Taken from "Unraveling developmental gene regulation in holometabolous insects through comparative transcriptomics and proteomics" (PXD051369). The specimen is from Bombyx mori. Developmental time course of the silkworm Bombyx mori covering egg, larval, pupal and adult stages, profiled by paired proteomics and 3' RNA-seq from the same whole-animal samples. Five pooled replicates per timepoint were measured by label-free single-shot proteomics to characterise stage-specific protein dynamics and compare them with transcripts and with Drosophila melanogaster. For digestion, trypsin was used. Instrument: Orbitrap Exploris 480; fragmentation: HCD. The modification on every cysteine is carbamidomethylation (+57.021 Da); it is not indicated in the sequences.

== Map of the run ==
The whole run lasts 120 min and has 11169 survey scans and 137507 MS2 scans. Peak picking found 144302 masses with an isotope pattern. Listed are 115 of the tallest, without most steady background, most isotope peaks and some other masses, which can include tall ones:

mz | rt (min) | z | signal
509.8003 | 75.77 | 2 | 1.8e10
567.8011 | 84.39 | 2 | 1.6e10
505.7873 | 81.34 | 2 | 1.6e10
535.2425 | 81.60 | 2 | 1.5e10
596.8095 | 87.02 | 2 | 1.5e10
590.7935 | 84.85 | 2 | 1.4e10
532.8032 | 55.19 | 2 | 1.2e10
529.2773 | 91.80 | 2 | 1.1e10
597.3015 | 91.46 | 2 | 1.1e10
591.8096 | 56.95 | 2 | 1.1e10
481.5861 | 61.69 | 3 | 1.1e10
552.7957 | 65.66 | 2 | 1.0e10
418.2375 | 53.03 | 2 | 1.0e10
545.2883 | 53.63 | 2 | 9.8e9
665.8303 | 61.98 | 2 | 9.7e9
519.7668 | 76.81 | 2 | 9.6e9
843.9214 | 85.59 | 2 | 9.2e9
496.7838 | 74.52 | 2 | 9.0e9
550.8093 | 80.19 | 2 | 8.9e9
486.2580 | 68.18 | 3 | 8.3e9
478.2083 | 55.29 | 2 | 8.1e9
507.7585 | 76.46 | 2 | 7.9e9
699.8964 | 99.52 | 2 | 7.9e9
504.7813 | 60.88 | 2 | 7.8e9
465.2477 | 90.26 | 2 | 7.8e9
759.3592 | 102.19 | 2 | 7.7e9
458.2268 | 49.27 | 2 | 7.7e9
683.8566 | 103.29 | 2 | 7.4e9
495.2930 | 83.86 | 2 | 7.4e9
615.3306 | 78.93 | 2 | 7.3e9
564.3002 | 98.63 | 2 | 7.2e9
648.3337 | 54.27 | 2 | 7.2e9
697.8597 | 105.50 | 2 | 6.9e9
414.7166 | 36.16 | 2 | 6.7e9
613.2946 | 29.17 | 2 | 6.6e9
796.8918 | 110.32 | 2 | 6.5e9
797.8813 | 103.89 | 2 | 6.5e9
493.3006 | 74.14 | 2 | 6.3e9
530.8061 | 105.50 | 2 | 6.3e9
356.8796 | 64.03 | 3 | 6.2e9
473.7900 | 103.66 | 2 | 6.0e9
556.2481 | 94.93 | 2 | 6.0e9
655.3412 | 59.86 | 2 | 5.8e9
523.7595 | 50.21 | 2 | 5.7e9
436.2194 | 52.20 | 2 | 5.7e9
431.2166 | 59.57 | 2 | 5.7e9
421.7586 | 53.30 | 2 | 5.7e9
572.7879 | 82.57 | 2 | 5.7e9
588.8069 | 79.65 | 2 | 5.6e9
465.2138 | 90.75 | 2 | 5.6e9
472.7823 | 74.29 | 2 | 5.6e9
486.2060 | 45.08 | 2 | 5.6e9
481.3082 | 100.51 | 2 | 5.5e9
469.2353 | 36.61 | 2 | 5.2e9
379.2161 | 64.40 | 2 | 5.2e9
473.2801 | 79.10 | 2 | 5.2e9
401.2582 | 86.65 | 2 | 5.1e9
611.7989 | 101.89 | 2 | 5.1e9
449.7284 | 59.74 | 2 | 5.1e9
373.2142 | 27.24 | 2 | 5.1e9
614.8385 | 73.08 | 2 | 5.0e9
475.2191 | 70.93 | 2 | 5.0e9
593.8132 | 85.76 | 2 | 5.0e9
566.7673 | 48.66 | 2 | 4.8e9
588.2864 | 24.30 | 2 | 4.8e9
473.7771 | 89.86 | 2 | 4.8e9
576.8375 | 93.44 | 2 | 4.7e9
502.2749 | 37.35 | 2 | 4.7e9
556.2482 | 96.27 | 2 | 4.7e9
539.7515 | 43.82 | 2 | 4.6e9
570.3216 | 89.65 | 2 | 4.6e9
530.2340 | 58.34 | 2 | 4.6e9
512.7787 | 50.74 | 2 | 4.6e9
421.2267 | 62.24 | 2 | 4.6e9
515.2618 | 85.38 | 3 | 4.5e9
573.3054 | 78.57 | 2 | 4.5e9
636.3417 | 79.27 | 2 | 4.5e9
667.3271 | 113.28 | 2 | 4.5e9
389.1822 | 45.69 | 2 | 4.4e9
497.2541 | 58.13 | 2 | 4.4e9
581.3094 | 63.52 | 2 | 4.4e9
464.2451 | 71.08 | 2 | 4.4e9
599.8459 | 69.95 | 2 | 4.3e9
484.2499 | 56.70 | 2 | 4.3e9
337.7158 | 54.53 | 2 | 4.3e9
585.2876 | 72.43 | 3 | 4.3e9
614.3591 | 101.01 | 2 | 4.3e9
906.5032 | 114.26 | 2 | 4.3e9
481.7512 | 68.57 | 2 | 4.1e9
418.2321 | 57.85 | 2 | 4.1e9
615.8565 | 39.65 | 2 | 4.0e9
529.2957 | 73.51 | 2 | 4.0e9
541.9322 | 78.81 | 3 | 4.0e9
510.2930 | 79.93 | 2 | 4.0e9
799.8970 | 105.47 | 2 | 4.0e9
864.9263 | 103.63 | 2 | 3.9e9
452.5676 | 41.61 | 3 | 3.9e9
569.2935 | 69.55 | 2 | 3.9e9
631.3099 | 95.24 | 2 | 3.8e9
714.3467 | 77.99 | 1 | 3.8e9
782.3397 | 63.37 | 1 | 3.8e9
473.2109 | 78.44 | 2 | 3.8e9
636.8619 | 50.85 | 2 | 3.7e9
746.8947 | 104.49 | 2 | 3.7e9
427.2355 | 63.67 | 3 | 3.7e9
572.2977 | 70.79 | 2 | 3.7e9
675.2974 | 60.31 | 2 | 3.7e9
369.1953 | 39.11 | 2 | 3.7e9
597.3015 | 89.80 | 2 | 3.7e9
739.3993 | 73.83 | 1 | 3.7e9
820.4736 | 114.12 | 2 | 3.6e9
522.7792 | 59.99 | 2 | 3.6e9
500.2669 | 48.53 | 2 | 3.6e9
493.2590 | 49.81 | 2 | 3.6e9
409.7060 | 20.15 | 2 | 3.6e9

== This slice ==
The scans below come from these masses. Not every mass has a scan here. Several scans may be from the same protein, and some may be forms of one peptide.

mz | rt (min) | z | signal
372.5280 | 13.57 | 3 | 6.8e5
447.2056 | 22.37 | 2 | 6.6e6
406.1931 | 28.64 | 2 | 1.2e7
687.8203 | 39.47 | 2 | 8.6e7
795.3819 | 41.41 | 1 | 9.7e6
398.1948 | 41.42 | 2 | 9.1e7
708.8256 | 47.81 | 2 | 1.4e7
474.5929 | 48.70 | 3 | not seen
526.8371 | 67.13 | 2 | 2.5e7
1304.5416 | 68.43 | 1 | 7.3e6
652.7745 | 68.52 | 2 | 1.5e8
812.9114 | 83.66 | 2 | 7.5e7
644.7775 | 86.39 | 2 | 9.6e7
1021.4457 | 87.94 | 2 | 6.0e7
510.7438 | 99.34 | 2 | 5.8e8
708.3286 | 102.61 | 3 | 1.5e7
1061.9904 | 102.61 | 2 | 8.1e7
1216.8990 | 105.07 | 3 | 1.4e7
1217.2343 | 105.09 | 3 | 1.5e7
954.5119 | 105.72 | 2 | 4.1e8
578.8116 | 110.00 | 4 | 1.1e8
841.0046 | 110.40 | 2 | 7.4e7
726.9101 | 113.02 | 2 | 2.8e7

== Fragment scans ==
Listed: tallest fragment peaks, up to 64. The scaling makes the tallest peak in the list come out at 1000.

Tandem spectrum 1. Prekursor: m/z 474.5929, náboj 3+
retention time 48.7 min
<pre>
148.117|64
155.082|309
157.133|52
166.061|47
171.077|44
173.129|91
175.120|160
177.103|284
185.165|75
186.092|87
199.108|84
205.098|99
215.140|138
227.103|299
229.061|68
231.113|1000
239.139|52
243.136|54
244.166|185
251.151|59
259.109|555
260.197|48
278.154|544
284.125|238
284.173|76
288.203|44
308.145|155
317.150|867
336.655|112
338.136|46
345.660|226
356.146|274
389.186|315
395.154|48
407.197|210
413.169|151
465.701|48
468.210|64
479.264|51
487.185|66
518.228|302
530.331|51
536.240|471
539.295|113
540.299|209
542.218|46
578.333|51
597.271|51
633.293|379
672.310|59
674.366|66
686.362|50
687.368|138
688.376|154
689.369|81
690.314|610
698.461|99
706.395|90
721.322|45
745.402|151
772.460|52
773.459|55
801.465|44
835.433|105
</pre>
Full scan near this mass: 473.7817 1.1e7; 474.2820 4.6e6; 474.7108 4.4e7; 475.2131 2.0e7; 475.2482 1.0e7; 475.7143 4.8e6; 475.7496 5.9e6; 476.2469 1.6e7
Top candidate: IVDHDDKIELPK
ID confidence: very low, 30%
Could also be: NAFRIRSVSTDR (very low, 5%)
Annotated peaks, taking the likeliest candidate: 244.166: y2, 479.264: y8^2, 185.165: a2

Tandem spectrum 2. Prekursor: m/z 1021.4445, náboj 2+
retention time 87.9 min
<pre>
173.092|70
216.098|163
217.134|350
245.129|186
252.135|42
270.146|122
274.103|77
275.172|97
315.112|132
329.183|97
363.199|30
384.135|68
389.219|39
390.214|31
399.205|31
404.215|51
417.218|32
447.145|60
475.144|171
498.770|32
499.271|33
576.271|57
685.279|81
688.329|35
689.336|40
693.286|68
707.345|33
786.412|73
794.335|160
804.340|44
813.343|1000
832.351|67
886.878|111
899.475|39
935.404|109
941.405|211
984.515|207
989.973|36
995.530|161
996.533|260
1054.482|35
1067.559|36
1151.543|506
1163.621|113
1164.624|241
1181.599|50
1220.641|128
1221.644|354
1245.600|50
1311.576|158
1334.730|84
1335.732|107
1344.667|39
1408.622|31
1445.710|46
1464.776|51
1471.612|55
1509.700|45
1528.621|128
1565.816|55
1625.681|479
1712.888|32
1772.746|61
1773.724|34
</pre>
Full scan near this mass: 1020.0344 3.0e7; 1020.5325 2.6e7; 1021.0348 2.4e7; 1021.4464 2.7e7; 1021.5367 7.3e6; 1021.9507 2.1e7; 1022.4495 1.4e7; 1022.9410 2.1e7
Top candidate: TAPFPGCCPIFTCEEGAK
ID confidence: high, 99%
Annotated peaks: 275.172: y3, 404.215: y4, 693.286: y6, 794.335: y7, 941.405: y8, 1054.482: y9, 1151.543: y10, 576.271: y10^2, 1311.576: y11, 1471.612: y12, 1528.621: y13, 1625.681: y14, 813.343: y14^2, 1772.746: y15, 886.878: y15^2, 935.404: y16^2, 173.092: b2, 270.146: b3, 417.218: b4, 804.340: y14-18^2, 252.135: b3-18, 399.205: b4-18, 389.219: a4, 217.134: int. PF-28, 245.129: int. PF, 315.112: int. PGC, 475.144: int. PGCC, 685.279: int. PGCCPI
Likely co-fragmented peptide: SQIFTEIGPAPPGPANVSTR, 2+, precursor 1020.03. Ions: 216.098: b2, 329.183: b3, 363.199: y3, 995.530: y10, 1163.621: y12, 1220.641: y13

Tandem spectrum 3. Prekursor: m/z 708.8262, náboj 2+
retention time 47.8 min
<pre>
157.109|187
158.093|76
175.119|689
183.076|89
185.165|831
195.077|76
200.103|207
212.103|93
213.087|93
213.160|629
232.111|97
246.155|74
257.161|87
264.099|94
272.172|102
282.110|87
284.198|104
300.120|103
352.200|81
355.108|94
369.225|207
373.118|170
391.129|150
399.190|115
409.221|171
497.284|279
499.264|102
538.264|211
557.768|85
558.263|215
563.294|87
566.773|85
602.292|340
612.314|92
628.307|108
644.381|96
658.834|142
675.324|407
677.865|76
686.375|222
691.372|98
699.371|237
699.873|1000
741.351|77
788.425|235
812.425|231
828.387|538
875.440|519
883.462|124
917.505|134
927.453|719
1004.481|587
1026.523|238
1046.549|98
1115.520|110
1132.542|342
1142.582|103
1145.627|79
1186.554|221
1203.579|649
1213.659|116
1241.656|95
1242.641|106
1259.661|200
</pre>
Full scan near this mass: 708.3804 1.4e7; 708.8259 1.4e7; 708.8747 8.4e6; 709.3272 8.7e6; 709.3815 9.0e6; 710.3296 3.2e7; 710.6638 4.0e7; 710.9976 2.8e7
Top candidate: [Acetyl]-STCVVSEDQPPR
ID confidence: medium, 80%
Annotated peaks: 175.119: y1, 272.172: y2, 369.225: y3, 497.284: y4, 612.314: y5, 741.351: y6, 828.387: y7, 927.453: y8, 1026.523: y9, 1186.554: y10, 391.129: b3, 157.109: y1-18, 158.093: y1-17, 352.200: y3-17, 213.087: b2-18, 373.118: b3-18

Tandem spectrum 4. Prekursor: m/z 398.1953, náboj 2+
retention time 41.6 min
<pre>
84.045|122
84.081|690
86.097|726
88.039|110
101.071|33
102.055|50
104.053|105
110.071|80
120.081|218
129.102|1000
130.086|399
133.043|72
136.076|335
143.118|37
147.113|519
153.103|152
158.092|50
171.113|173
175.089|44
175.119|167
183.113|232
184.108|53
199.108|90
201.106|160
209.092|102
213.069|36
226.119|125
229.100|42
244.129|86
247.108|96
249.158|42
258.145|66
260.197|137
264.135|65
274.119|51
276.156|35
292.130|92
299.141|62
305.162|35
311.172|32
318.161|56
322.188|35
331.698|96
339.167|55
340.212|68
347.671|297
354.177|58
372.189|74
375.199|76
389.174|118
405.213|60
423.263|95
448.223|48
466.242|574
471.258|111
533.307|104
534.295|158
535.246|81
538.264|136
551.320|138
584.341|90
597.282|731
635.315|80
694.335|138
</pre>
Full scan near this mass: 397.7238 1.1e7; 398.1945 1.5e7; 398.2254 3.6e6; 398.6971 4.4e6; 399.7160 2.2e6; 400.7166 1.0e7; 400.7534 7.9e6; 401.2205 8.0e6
Top candidate: TPMGSFR
ID confidence: high, 99%
Annotated peaks: 175.119: y1, 322.188: y2, 466.242: y4, 597.282: y5, 694.335: y6, 347.671: y6^2, 199.108: b2, 158.092: y1-17, 305.162: y2-17, 171.113: a2, 274.119: int. GSF-18, 292.130: int. GSF, 104.053: imm M, 120.081: imm F

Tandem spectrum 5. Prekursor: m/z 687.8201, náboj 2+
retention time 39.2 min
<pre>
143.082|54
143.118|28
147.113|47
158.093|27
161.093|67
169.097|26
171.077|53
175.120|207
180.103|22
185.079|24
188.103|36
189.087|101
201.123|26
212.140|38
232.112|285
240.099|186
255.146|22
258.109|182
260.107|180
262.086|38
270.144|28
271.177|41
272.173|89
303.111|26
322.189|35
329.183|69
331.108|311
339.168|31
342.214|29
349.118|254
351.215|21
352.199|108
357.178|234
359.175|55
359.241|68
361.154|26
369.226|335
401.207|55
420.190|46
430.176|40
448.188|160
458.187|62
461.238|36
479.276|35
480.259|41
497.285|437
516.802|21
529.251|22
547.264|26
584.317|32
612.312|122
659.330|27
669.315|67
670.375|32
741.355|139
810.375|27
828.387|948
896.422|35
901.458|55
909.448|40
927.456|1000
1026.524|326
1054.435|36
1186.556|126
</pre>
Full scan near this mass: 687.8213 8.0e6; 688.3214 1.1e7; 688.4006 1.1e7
Top candidate: STCVVSEDQPPR
ID confidence: high, 99%
Annotated peaks: 175.120: y1, 272.173: y2, 369.226: y3, 497.285: y4, 612.312: y5, 741.355: y6, 828.387: y7, 927.456: y8, 1026.524: y9, 1186.556: y10, 189.087: b2, 349.118: b3, 448.188: b4, 158.093: y1-17, 255.146: y2-17, 351.215: y3-18, 352.199: y3-17, 479.276: y4-18, 480.259: y4-17, 810.375: y7-18, 909.448: y8-18, 171.077: b2-18, 331.108: b3-18, 430.176: b4-18, 161.093: a2, 420.190: a4, 232.112: int. CV-28, 260.107: int. CV, 262.086: int. TC, 359.175: int. CVV, 361.154: int. TCV

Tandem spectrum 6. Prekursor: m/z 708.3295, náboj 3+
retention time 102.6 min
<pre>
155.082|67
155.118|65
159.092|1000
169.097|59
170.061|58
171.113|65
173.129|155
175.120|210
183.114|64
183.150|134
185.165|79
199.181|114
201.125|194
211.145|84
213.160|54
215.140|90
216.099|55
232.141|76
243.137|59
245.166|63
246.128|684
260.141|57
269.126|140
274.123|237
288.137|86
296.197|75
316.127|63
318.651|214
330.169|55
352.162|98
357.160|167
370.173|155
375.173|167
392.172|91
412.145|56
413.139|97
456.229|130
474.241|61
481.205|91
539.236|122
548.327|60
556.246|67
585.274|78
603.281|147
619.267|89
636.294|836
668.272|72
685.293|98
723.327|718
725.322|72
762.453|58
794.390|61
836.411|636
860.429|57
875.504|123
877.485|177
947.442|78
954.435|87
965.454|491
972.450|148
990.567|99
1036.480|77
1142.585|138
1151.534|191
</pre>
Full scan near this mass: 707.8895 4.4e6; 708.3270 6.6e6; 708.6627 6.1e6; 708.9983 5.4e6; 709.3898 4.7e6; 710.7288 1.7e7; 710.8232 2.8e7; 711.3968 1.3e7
Top candidate: CITVEPGNTWELSPFCGR
ID confidence: high, 99%
Annotated peaks: 175.120: y1, 232.141: y2, 392.172: y3, 539.236: y4, 636.294: y5, 318.651: y5^2, 723.327: y6, 836.411: y7, 965.454: y8, 1151.534: y9, 274.123: b2, 375.173: b3, 474.241: b4, 603.281: b5, 972.450: b9, 619.267: y5-17, 947.442: y8-18, 357.160: b3-18, 456.229: b4-18, 585.274: b5-18, 954.435: b9-18, 246.128: a2, 155.082: int. PG, 173.129: int. TV-28, 183.114: int. TV-18, 201.125: int. TV, 215.140: int. IT, 216.099: int. NT, 243.137: int. EL, 260.141: int. TW-28, 269.126: int. PGN, 288.137: int. TW, 330.169: int. TVE, 370.173: int. PGNT, 685.293: int. PGNTWE, 159.092: imm W

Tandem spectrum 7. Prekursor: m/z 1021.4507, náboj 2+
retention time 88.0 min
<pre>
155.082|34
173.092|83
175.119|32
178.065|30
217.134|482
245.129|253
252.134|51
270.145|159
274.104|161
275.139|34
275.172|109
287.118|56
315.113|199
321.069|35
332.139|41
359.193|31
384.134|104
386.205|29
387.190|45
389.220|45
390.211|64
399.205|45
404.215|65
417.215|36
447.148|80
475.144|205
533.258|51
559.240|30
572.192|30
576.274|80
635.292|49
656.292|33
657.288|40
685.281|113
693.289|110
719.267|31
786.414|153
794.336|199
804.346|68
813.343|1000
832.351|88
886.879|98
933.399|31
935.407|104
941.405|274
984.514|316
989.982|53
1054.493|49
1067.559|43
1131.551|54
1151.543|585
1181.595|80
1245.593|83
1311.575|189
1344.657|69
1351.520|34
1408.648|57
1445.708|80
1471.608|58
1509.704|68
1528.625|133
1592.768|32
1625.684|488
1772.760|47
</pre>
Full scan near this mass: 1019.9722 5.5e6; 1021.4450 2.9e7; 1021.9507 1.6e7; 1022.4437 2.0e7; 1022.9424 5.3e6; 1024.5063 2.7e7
The same precursor as scan 2 and at about the same time. Recurring here: that scan's y11, y12, y13, y14, y14^2, y15, y15^2 and y16^2.
Top candidate: TAPFPGCCPIFTCEEGAK
ID confidence: high, 99%
Annotated peaks: 275.172: y3, 404.215: y4, 533.258: y5, 693.289: y6, 794.336: y7, 941.405: y8, 1054.493: y9, 1151.543: y10, 576.274: y10^2, 1311.575: y11, 656.292: y11^2, 1471.608: y12, 1528.625: y13, 1625.684: y14, 813.343: y14^2, 1772.760: y15, 886.879: y15^2, 935.407: y16^2, 173.092: b2, 270.145: b3, 417.215: b4, 386.205: y4-18, 387.190: y4-17, 804.346: y14-18^2, 155.082: b2-18, 252.134: b3-18, 399.205: b4-18, 389.220: a4, 217.134: int. PF-28, 245.129: int. PF, 315.113: int. PGC, 321.069: int. CC, 475.144: int. PGCC, 685.281: int. PGCCPI, 719.267: int. PFPGCC
Likely co-fragmented peptide: SADLFTYNM[Oxidation]PTPLGEGGTR, 2+, precursor 1021.98. Ions: 175.119: y1, 274.104: b3, 390.211: y4, 786.414: y8, 984.514: y10, 1131.551: y11, 1245.593: y12, 1408.648: y13, 1509.704: y14

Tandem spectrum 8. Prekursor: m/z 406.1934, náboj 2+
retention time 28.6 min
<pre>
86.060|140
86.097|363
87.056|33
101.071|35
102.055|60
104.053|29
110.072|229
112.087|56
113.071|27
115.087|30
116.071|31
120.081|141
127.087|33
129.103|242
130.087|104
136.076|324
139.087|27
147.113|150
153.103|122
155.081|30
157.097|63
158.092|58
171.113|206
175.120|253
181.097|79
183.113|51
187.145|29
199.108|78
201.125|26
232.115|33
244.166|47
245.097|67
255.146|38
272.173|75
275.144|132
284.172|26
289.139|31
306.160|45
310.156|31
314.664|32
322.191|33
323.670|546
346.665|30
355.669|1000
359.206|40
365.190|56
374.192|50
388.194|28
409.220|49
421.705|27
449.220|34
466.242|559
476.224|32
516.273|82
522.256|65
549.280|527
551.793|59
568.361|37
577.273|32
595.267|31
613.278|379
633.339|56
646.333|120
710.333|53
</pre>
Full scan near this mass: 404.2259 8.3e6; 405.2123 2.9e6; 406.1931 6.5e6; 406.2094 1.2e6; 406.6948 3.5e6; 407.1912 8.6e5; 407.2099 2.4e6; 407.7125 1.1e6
Compared with scan 4, the neutral mass is about 16.00 Da heavier. Shared peaks include that scan's b2, y1, y2 and y4. Shifted by that mass, divided by the ion's charge: scan 4's y5 to 613.278, y6 to 710.333, y6^2 to 355.669.
Top candidate: TPM[Oxidation]GSFR
ID confidence: high, 99%
Annotated peaks: 175.120: y1, 322.191: y2, 409.220: y3, 466.242: y4, 613.278: y5, 710.333: y6, 355.669: y6^2, 199.108: b2, 158.092: y1-17, 449.220: y4-17, 549.280: y5-64, 595.267: y5-18, 646.333: y6-64, 323.670: y6-64^2, 346.665: y6-18^2, 181.097: b2-18, 171.113: a2, 374.192: parent-64^2, 104.053: imm M, 112.087: imm R-17, 120.081: imm F

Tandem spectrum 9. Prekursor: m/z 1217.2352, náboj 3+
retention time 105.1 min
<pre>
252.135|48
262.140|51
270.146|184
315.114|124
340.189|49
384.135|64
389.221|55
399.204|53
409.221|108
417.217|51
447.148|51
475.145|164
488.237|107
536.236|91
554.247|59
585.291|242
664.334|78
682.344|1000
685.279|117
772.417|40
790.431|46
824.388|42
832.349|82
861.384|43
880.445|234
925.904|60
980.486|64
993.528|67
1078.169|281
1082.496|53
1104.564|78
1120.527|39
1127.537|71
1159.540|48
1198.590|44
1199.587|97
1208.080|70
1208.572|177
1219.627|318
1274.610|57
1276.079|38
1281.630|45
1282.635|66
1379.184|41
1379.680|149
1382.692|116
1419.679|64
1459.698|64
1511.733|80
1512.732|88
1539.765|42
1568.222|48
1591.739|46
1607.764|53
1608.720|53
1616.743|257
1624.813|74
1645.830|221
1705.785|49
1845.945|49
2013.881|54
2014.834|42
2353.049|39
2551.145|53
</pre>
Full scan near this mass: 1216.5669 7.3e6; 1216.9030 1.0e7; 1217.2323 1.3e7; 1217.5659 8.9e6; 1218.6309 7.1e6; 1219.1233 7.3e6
Top candidate: TAPFPGCCPIFTCEEGAKLEYPELPTPPPEDK picked at isotope +2
ID confidence: fairly high, 90%
Annotated peaks: 262.140: y2, 488.237: y4, 585.291: y5, 682.344: y6, 880.445: y8, 993.528: y9, 1219.627: y11, 1382.692: y12, 1511.733: y13, 1624.813: y14, 1379.184: y24^2, 270.146: b3, 417.217: b4, 664.334: y6-18, 1104.564: y10-18, 252.135: b3-18, 399.204: b4-18, 389.221: a4, 315.114: int. PGC, 340.189: int. PEL, 475.145: int. PGCC, 536.236: int. PPPED, 685.279: int. PGCCPI, 1379.680: y24^2 13C, 1512.732: y13 13C

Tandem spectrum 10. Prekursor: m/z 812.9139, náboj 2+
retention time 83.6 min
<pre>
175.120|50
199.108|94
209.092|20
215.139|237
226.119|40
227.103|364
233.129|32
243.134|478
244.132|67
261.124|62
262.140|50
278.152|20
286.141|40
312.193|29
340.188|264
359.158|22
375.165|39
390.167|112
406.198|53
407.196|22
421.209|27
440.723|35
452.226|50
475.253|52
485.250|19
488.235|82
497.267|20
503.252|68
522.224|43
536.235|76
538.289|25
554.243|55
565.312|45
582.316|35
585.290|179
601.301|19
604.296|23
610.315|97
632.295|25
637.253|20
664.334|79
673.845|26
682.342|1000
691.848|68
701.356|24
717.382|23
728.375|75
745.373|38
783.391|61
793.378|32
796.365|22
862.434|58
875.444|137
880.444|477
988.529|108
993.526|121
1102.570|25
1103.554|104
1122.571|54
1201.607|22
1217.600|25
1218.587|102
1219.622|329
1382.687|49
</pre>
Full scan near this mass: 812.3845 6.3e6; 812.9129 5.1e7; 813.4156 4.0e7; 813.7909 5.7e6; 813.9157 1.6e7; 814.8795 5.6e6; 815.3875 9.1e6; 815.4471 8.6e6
Top candidate: LEYPELPTPPPEDK
ID confidence: high, 99%
Annotated peaks: 262.140: y2, 488.235: y4, 585.290: y5, 682.342: y6, 783.391: y7, 880.444: y8, 440.723: y8^2, 993.526: y9, 497.267: y9^2, 1122.571: y10, 1219.622: y11, 610.315: y11^2, 1382.687: y12, 691.848: y12^2, 243.134: b2, 406.198: b3, 503.252: b4, 632.295: b5, 745.373: b6, 244.132: y2-18, 664.334: y6-18, 862.434: y8-18, 1201.607: y11-18, 215.139: a2, 475.253: a4, 604.296: a5, 717.382: a6, 199.108: int. PT, 209.092: int. PE-18, 227.103: int. PE, 233.129: int. YP-28, 261.124: int. YP, 312.193: int. LPT, 340.188: int. PEL, 390.167: int. EYP, 421.209: int. PPPE, 536.235: int. PPPED, 538.289: int. PELPT

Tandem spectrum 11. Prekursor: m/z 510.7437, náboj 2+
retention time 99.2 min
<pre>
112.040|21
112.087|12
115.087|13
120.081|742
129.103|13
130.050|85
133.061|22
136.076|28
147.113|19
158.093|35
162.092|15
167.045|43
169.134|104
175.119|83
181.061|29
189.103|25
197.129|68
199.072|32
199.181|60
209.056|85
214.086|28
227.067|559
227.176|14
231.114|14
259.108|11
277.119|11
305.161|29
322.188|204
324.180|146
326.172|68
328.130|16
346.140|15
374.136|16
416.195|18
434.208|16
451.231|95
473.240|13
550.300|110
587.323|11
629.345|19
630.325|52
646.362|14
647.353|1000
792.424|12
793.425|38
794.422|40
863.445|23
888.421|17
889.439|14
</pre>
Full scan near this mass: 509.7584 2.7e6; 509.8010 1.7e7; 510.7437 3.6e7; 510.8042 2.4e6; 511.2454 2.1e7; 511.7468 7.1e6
Top candidate: unknown

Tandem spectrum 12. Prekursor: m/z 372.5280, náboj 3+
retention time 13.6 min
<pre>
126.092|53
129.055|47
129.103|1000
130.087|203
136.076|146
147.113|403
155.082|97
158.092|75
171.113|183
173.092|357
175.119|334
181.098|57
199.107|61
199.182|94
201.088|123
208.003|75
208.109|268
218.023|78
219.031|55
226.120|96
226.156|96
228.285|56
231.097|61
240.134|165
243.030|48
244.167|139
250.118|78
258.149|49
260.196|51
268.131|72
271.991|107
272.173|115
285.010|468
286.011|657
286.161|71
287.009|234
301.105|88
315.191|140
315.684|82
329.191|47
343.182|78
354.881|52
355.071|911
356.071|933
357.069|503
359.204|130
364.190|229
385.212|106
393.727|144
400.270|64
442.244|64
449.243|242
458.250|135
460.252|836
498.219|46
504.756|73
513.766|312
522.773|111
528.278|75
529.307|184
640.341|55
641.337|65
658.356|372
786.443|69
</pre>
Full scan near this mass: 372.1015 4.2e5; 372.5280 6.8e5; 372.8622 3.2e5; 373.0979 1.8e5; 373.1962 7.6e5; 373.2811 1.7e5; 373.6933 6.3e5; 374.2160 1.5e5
Top candidate: AEEKEERPK
ID confidence: high, 99%
Annotated peaks: 147.113: y1, 244.167: y2, 400.270: y3, 529.307: y4, 658.356: y5, 786.443: y6, 393.727: y6^2, 458.250: y7^2, 522.773: y8^2, 201.088: b2, 129.103: y1-18, 130.087: y1-17, 226.156: y2-18, 640.341: y5-18, 641.337: y5-17, 385.212: y6-17^2, 449.243: y7-18^2, 513.766: y8-18^2, 173.092: a2

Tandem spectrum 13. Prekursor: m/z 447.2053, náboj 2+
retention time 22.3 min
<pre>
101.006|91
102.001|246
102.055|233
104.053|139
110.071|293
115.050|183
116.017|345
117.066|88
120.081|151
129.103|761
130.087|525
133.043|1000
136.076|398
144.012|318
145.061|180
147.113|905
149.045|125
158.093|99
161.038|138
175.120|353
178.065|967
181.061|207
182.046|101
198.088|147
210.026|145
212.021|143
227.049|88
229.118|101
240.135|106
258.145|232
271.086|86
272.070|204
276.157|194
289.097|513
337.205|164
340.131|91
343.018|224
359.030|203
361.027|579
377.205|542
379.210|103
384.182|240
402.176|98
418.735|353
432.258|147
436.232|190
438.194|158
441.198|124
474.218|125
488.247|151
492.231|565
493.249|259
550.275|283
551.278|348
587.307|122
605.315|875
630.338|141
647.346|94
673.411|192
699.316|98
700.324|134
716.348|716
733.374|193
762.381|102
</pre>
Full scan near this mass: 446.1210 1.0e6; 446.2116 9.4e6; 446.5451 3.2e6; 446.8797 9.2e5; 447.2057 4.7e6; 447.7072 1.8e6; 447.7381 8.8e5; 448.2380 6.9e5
Top candidate: CQLDTEK
ID confidence: high, 99%
Annotated peaks: 147.113: y1, 276.157: y2, 377.205: y3, 492.231: y4, 605.315: y5, 733.374: y6, 289.097: b2, 129.103: y1-18, 130.087: y1-17, 258.145: y2-18, 474.218: y4-18, 587.307: y5-18, 716.348: y6-17, 271.086: b2-18, 272.070: b2-17, 133.043: a1, 229.118: int. LD, 102.055: imm E

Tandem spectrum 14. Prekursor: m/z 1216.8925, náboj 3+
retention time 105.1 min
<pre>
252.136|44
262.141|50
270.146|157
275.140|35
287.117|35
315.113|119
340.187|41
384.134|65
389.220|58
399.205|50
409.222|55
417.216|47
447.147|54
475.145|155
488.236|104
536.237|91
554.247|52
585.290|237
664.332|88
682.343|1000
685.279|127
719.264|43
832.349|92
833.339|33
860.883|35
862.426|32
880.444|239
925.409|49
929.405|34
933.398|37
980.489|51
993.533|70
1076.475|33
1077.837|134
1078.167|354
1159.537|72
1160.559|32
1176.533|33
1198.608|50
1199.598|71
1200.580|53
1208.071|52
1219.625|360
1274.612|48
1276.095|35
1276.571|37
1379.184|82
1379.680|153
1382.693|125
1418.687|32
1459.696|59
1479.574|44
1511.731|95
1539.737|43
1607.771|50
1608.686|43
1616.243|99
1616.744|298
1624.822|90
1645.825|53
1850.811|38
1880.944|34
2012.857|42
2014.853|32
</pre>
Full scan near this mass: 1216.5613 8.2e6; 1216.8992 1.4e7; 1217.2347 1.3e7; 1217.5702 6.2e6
Top candidate: TAPFPGCCPIFTCEEGAKLEYPELPTPPPEDK picked at isotope +1
ID confidence: fairly high, 90%
Annotated peaks: 262.141: y2, 488.236: y4, 585.290: y5, 682.343: y6, 880.444: y8, 993.533: y9, 1219.625: y11, 1382.693: y12, 1511.731: y13, 1624.822: y14, 1200.580: y21^2, 1379.184: y24^2, 1616.243: y28^2, 270.146: b3, 417.216: b4, 664.332: y6-18, 862.426: y8-18, 252.136: b3-18, 399.205: b4-18, 389.220: a4, 315.113: int. PGC, 340.187: int. PEL, 475.145: int. PGCC, 536.237: int. PPPED, 685.279: int. PGCCPI, 719.264: int. PFPGCC, 1379.680: y24^2 13C, 1616.744: y28^2 13C

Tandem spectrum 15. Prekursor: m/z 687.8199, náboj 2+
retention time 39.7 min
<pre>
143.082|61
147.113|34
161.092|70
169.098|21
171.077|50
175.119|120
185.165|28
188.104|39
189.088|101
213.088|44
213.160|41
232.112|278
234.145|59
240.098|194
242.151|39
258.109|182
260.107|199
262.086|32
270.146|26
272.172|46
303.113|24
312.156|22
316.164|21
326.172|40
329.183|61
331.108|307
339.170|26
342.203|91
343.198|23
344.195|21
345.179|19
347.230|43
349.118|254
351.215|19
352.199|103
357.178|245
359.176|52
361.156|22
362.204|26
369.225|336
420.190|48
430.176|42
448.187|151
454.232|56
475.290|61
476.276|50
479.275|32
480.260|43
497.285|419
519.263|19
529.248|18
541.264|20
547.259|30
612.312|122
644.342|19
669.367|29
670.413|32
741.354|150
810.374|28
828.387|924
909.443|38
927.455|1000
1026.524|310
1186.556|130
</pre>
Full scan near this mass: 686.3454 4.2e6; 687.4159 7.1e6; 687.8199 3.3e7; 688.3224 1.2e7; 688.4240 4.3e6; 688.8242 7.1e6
Same precursor as scan 5. Shared peaks include scan 5's y3, y4, y5, y6, y7, y8, y9 and y10.
Top candidate: STCVVSEDQPPR
ID confidence: high, 99%
Annotated peaks: 175.119: y1, 272.172: y2, 369.225: y3, 497.285: y4, 612.312: y5, 741.354: y6, 828.387: y7, 927.455: y8, 1026.524: y9, 1186.556: y10, 189.088: b2, 349.118: b3, 448.187: b4, 547.259: b5, 351.215: y3-18, 352.199: y3-17, 479.275: y4-18, 480.260: y4-17, 810.374: y7-18, 909.443: y8-18, 171.077: b2-18, 331.108: b3-18, 430.176: b4-18, 529.248: b5-18, 161.092: a2, 420.190: a4, 519.263: a5, 232.112: int. CV-28, 260.107: int. CV, 262.086: int. TC, 359.176: int. CVV, 361.156: int. TCV

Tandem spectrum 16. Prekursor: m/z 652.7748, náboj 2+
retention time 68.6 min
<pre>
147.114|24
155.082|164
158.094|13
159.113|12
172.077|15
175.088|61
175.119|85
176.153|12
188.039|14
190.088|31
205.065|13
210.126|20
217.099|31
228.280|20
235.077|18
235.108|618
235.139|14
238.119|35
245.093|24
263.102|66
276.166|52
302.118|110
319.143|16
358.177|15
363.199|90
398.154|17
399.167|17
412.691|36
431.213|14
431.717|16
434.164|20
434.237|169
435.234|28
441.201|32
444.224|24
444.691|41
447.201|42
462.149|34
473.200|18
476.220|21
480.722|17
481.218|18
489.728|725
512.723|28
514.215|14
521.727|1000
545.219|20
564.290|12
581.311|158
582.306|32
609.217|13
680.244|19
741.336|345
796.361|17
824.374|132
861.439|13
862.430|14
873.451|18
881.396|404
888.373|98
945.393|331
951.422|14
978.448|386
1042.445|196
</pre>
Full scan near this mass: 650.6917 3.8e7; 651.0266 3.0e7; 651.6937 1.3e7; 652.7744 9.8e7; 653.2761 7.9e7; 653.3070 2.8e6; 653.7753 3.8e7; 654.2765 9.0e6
Top candidate: DFPGM[Oxidation]CFASTR
ID confidence: high, 99%
Annotated peaks: 175.119: y1, 276.166: y2, 363.199: y3, 434.237: y4, 581.311: y5, 741.336: y6, 888.373: y7, 444.691: y7^2, 945.393: y8, 473.200: y8^2, 1042.445: y9, 521.727: y9^2, 263.102: b2, 158.094: y1-17, 824.374: y7-64, 412.691: y7-64^2, 881.396: y8-64, 441.201: y8-64^2, 978.448: y9-64, 489.728: y9-64^2, 512.723: y9-18^2, 245.093: b2-18, 399.167: b4-18, 235.108: a2, 155.082: int. PG, 205.065: int. GM[Oxidation], 302.118: int. PGM[Oxidation], 462.149: int. PGM[Oxidation]C, 609.217: int. PGM[Oxidation]CF

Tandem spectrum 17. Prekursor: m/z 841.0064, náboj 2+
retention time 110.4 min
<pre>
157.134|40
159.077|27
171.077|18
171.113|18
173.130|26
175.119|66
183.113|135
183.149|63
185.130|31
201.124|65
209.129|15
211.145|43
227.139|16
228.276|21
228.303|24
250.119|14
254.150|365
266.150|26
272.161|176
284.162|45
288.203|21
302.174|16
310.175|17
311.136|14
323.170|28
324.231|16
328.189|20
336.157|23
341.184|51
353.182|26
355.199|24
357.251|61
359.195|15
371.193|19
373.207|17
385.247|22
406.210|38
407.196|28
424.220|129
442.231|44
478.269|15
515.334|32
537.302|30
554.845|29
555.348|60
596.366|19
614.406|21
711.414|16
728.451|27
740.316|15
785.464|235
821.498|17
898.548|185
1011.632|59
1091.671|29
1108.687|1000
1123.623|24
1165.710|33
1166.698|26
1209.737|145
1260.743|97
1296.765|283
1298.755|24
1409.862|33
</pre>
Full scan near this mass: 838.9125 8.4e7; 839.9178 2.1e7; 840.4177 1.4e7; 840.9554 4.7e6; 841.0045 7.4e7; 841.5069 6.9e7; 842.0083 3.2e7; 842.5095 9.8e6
Top candidate: LSALSTPILGNVNILR
ID confidence: high, 99%
Annotated peaks: 175.119: y1, 288.203: y2, 515.334: y4, 614.406: y5, 728.451: y6, 785.464: y7, 898.548: y8, 1011.632: y9, 1108.687: y10, 554.845: y10^2, 1209.737: y11, 1296.765: y12, 1409.862: y13, 201.124: b2, 272.161: b3, 385.247: b4, 711.414: y6-17, 1091.671: y10-17, 596.366: y11-18^2, 183.113: b2-18, 254.150: b3-18, 173.130: a2, 357.251: a4, 157.134: int. AL-28, 159.077: int. SA, 171.113: int. LG, 183.149: int. PI-28, 185.130: int. AL, 211.145: int. PI, 284.162: int. LST-18, 302.174: int. LST, 324.231: int. PIL, 359.195: int. SALS, 373.207: int. ALST

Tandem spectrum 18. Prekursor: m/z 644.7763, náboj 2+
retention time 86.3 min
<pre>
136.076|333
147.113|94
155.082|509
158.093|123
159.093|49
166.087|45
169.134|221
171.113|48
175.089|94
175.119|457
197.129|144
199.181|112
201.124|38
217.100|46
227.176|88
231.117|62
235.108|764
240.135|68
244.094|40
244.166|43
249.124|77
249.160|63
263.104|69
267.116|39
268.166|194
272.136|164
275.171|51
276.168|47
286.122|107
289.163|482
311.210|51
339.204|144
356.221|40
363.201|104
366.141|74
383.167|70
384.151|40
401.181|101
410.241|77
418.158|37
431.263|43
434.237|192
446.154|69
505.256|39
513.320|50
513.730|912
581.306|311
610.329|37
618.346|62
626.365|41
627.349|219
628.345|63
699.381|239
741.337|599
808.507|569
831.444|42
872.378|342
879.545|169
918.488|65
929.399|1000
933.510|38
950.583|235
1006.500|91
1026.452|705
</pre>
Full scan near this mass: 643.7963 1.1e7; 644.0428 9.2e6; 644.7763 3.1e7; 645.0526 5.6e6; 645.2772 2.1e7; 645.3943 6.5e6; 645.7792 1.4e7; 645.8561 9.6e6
Relative to scan 16, this peptide measures about 16.00 Da lighter. Recurring here: scan 16's b2, y1, y2, y3, y4, y5 and y6. Moved by the same mass, divided by the ion's charge: scan 16's y7 to 872.378, y8 to 929.399, y9 to 1026.452, y9^2 to 513.730.
Top candidate: DFPGMCFASTR
ID confidence: high, 99%
Annotated peaks: 175.119: y1, 276.168: y2, 363.201: y3, 434.237: y4, 581.306: y5, 741.337: y6, 872.378: y7, 929.399: y8, 1026.452: y9, 513.730: y9^2, 263.104: b2, 158.093: y1-17, 235.108: a2, 155.082: int. PG, 286.122: int. PGM, 446.154: int. PGMC

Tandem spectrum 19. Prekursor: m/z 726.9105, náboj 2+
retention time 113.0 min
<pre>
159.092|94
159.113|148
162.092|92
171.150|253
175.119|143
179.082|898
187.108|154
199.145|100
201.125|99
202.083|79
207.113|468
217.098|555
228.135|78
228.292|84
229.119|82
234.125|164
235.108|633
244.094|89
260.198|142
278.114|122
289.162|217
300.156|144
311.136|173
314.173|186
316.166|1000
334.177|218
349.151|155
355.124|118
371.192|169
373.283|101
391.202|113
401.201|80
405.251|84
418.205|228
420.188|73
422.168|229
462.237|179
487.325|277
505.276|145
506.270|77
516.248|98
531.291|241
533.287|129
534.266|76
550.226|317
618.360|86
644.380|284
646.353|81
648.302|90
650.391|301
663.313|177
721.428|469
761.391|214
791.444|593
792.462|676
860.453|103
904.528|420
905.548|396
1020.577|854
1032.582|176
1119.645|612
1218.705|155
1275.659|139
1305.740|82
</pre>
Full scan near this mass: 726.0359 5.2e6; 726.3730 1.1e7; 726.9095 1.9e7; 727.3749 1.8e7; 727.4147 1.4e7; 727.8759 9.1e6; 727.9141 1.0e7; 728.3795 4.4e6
Top candidate: FSVVDLAAYNLIK
ID confidence: high, 99%
Annotated peaks: 260.198: y2, 373.283: y3, 487.325: y4, 650.391: y5, 721.428: y6, 792.462: y7, 905.548: y8, 1020.577: y9, 1119.645: y10, 1218.705: y11, 1305.740: y12, 235.108: b2, 334.177: b3, 644.380: y12-18^2, 217.098: b2-18, 316.166: b3-18, 207.113: a2, 159.113: int. SV-28, 171.150: int. VV-28, 187.108: int. SV, 199.145: int. VV, 201.125: int. DL-28, 228.135: int. NL, 229.119: int. DL, 278.114: int. YN, 300.156: int. DLA, 314.173: int. VVD, 349.151: int. AYN, 371.192: int. DLAA, 401.201: int. SVVD, 420.188: int. AAYN, 462.237: int. AYNL

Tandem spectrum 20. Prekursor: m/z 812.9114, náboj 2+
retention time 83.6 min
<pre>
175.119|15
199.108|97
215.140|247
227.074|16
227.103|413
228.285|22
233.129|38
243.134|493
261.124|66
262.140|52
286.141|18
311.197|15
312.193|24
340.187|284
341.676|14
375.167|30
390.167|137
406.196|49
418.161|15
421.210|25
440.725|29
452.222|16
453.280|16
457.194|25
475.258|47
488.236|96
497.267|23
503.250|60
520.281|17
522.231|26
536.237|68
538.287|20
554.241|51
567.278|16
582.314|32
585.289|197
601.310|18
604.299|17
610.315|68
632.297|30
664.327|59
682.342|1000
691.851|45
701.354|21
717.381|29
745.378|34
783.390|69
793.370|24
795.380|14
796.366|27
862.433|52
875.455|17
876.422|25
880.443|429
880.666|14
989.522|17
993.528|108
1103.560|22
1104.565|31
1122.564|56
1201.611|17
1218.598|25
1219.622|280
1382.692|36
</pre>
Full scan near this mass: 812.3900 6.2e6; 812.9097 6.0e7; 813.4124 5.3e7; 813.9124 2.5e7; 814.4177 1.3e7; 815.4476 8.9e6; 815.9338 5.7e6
Same precursor as scan 10 and at about the same time. Shared peaks include scan 10's y8^2, y9, y9^2, y10, y11, y11^2, y12 and y12^2.
Top candidate: LEYPELPTPPPEDK
ID confidence: high, 99%
Annotated peaks: 262.140: y2, 488.236: y4, 585.289: y5, 682.342: y6, 783.390: y7, 880.443: y8, 440.725: y8^2, 993.528: y9, 497.267: y9^2, 1122.564: y10, 1219.622: y11, 610.315: y11^2, 1382.692: y12, 691.851: y12^2, 243.134: b2, 406.196: b3, 503.250: b4, 632.297: b5, 745.378: b6, 567.278: y5-18, 664.327: y6-18, 862.433: y8-18, 1104.565: y10-18, 1201.611: y11-18, 601.310: y11-18^2, 215.140: a2, 475.258: a4, 604.299: a5, 717.381: a6, 199.108: int. PT, 227.103: int. PE, 233.129: int. YP-28, 261.124: int. YP, 312.193: int. LPT, 340.187: int. PEL, 390.167: int. EYP, 421.210: int. PPPE, 536.237: int. PPPED, 538.287: int. PELPT

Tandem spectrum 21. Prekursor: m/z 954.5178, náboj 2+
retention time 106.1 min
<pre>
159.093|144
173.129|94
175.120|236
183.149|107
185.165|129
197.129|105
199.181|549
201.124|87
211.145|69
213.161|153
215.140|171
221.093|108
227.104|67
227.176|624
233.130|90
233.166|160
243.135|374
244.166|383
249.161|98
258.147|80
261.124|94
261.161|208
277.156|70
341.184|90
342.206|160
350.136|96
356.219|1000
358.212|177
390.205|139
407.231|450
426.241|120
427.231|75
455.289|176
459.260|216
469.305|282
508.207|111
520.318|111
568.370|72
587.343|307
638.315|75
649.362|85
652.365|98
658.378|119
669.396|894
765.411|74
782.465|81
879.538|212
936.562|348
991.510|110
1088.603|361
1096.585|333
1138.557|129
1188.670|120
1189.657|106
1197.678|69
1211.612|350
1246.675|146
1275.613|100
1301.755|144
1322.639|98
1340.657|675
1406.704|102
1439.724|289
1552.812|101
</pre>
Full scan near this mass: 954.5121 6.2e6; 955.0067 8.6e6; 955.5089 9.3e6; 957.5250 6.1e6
Top candidate: LLELVEDCGPLPLTNPK
ID confidence: fairly high, 90%
Annotated peaks: 244.166: y2, 358.212: y3, 459.260: y4, 669.396: y6, 879.538: y8, 936.562: y9, 1096.585: y10, 1211.612: y11, 1340.657: y12, 1439.724: y13, 1552.812: y14, 227.176: b2, 356.219: b3, 469.305: b4, 568.370: b5, 341.184: y3-17, 652.365: y6-17, 1322.639: y12-18, 199.181: a2, 183.149: int. PL-28, 185.165: int. LV-28, 197.129: int. LT-18, 211.145: int. PL, 213.161: int. LV, 215.140: int. LT, 243.135: int. LE, 342.206: int. ELV, 455.289: int. LELV

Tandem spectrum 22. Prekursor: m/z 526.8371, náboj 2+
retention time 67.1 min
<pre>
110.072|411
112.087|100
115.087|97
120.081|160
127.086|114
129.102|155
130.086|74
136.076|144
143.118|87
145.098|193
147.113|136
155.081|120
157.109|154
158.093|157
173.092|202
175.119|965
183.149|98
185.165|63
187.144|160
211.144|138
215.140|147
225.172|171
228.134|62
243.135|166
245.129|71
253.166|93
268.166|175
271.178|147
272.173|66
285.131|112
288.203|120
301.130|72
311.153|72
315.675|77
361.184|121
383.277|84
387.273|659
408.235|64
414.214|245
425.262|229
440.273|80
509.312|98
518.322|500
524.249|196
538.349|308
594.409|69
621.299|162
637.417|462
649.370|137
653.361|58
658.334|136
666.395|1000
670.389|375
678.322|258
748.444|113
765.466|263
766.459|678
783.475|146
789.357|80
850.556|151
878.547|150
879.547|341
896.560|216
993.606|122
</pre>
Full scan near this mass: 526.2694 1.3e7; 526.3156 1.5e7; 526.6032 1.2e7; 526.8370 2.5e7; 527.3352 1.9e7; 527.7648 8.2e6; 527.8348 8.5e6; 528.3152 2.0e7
Top candidate: RLIPADVLR
ID confidence: fairly high, 90%
Annotated peaks: 175.119: y1, 288.203: y2, 387.273: y3, 670.389: y6, 783.475: y7, 896.560: y8, 383.277: b3, 666.395: b6, 765.466: b7, 878.547: b8, 157.109: y1-18, 158.093: y1-17, 271.178: y2-17, 653.361: y6-17, 440.273: y8-17^2, 253.166: b2-17, 649.370: b6-17, 748.444: b7-17, 850.556: a8, 518.322: parent-17^2, 183.149: int. IP-28, 211.144: int. IP, 112.087: imm R-17
Likely co-fragmented peptide: IYHPFIQGPYGER, 3+, precursor 526.27. Ions: 361.184: y3, 414.214: b3, 524.249: y4, 621.299: y5, 658.334: b5, 678.322: y6

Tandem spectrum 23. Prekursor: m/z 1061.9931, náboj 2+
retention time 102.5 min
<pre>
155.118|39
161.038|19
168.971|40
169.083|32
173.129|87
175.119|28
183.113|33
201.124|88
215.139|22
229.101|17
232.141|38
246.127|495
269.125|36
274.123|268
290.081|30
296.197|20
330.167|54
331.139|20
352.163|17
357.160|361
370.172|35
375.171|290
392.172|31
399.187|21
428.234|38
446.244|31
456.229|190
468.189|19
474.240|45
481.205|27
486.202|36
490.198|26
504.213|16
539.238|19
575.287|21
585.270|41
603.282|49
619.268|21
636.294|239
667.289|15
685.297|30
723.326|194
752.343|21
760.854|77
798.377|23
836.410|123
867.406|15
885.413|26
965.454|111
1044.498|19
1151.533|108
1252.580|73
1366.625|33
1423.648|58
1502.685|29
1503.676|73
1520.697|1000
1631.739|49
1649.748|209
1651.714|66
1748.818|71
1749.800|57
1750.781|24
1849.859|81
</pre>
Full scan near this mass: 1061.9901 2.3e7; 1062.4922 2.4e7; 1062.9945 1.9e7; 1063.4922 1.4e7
Same neutral mass as scan 6, at another charge and at about the same time. The peaks in common include that scan's y2, y3, y4, y5, y6, y7, y8 and y9.
Top candidate: CITVEPGNTWELSPFCGR
ID confidence: high, 99%
Annotated peaks: 175.119: y1, 232.141: y2, 392.172: y3, 539.238: y4, 636.294: y5, 723.326: y6, 836.410: y7, 965.454: y8, 1151.533: y9, 1252.580: y10, 1366.625: y11, 1423.648: y12, 1520.697: y13, 760.854: y13^2, 1649.748: y14, 1748.818: y15, 1849.859: y16, 274.123: b2, 375.171: b3, 474.240: b4, 603.282: b5, 619.268: y5-17, 1502.685: y13-18, 1503.676: y13-17, 752.343: y13-17^2, 1631.739: y14-18, 357.160: b3-18, 456.229: b4-18, 585.270: b5-18, 246.127: a2, 446.244: a4, 575.287: a5, 173.129: int. TV-28, 183.113: int. TV-18, 201.124: int. TV, 215.139: int. IT, 269.125: int. PGN, 330.167: int. TVE, 370.172: int. PGNT, 685.297: int. PGNTWE

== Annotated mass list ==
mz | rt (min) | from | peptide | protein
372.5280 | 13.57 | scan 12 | AEEKEERPK | Single domain-containing protein (A0A8R2APZ9)
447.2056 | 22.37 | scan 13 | CQLDTEK | Single domain-containing protein (A0A8R2APZ9)
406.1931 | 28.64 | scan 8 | TPM[Oxidation]GSFR | acetyl-CoA C-acetyltransferase (A0A8R2GCF9)
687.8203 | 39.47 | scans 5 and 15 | STCVVSEDQPPR | Single domain-containing protein (A0A8R2APZ9)
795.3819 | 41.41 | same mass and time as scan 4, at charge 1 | TPMGSFR | acetyl-CoA C-acetyltransferase (A0A8R2GCF9)
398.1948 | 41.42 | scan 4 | TPMGSFR | acetyl-CoA C-acetyltransferase (A0A8R2GCF9)
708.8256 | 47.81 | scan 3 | [Acetyl]-STCVVSEDQPPR (uncertain) | Single domain-containing protein (A0A8R2APZ9), if the peptide is right
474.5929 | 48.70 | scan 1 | IVDHDDKIELPK (only a guess) | AIMP2 thioredoxin-like domain-containing protein (A0A8R2APK7), if the peptide is right
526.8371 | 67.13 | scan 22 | RLIPADVLR | Single domain-containing protein (A0A8R2APZ9)
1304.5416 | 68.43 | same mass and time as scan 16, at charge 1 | DFPGM[Oxidation]CFASTR | Single domain-containing protein (A0A8R2APZ9)
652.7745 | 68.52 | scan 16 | DFPGM[Oxidation]CFASTR | Single domain-containing protein (A0A8R2APZ9)
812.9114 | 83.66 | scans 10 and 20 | LEYPELPTPPPEDK | Single domain-containing protein (A0A8R2APZ9)
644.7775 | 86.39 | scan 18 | DFPGMCFASTR | Single domain-containing protein (A0A8R2APZ9)
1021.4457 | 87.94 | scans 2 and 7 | TAPFPGCCPIFTCEEGAK | Single domain-containing protein (A0A8R2APZ9)
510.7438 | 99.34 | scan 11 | unassigned | -
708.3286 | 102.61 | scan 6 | CITVEPGNTWELSPFCGR | Single domain-containing protein (A0A8R2APZ9)
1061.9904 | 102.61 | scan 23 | CITVEPGNTWELSPFCGR | Single domain-containing protein (A0A8R2APZ9)
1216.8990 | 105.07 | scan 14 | TAPFPGCCPIFTCEEGAKLEYPELPTPPPEDK picked at isotope +1 | Single domain-containing protein (A0A8R2APZ9)
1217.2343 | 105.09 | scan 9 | TAPFPGCCPIFTCEEGAKLEYPELPTPPPEDK picked at isotope +2 | Single domain-containing protein (A0A8R2APZ9)
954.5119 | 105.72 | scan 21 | LLELVEDCGPLPLTNPK | Single domain-containing protein (A0A8R2APZ9)
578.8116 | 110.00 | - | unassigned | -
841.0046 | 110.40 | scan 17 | LSALSTPILGNVNILR | AIMP2 thioredoxin-like domain-containing protein (A0A8R2APK7)
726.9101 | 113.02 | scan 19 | FSVVDLAAYNLIK | AIMP2 thioredoxin-like domain-containing protein (A0A8R2APK7)

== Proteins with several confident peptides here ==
- Scans 2, 5, 6, 7, 9, 10, 12, 13, 14, 15, 16, 18, 20, 21, 22 and 23: 10 peptides of Single domain-containing protein (A0A8R2APZ9). These scans cover residues 16-24, 28-101 and 105-136 of its 144 residues. Scan 3 may belong here too.
- Scans 17 and 19: 2 peptides of AIMP2 thioredoxin-like domain-containing protein (101741291, A0A8R2APK7). These scans cover residues 182-197 and 254-266 of its 288 residues. Scan 1 may belong here too.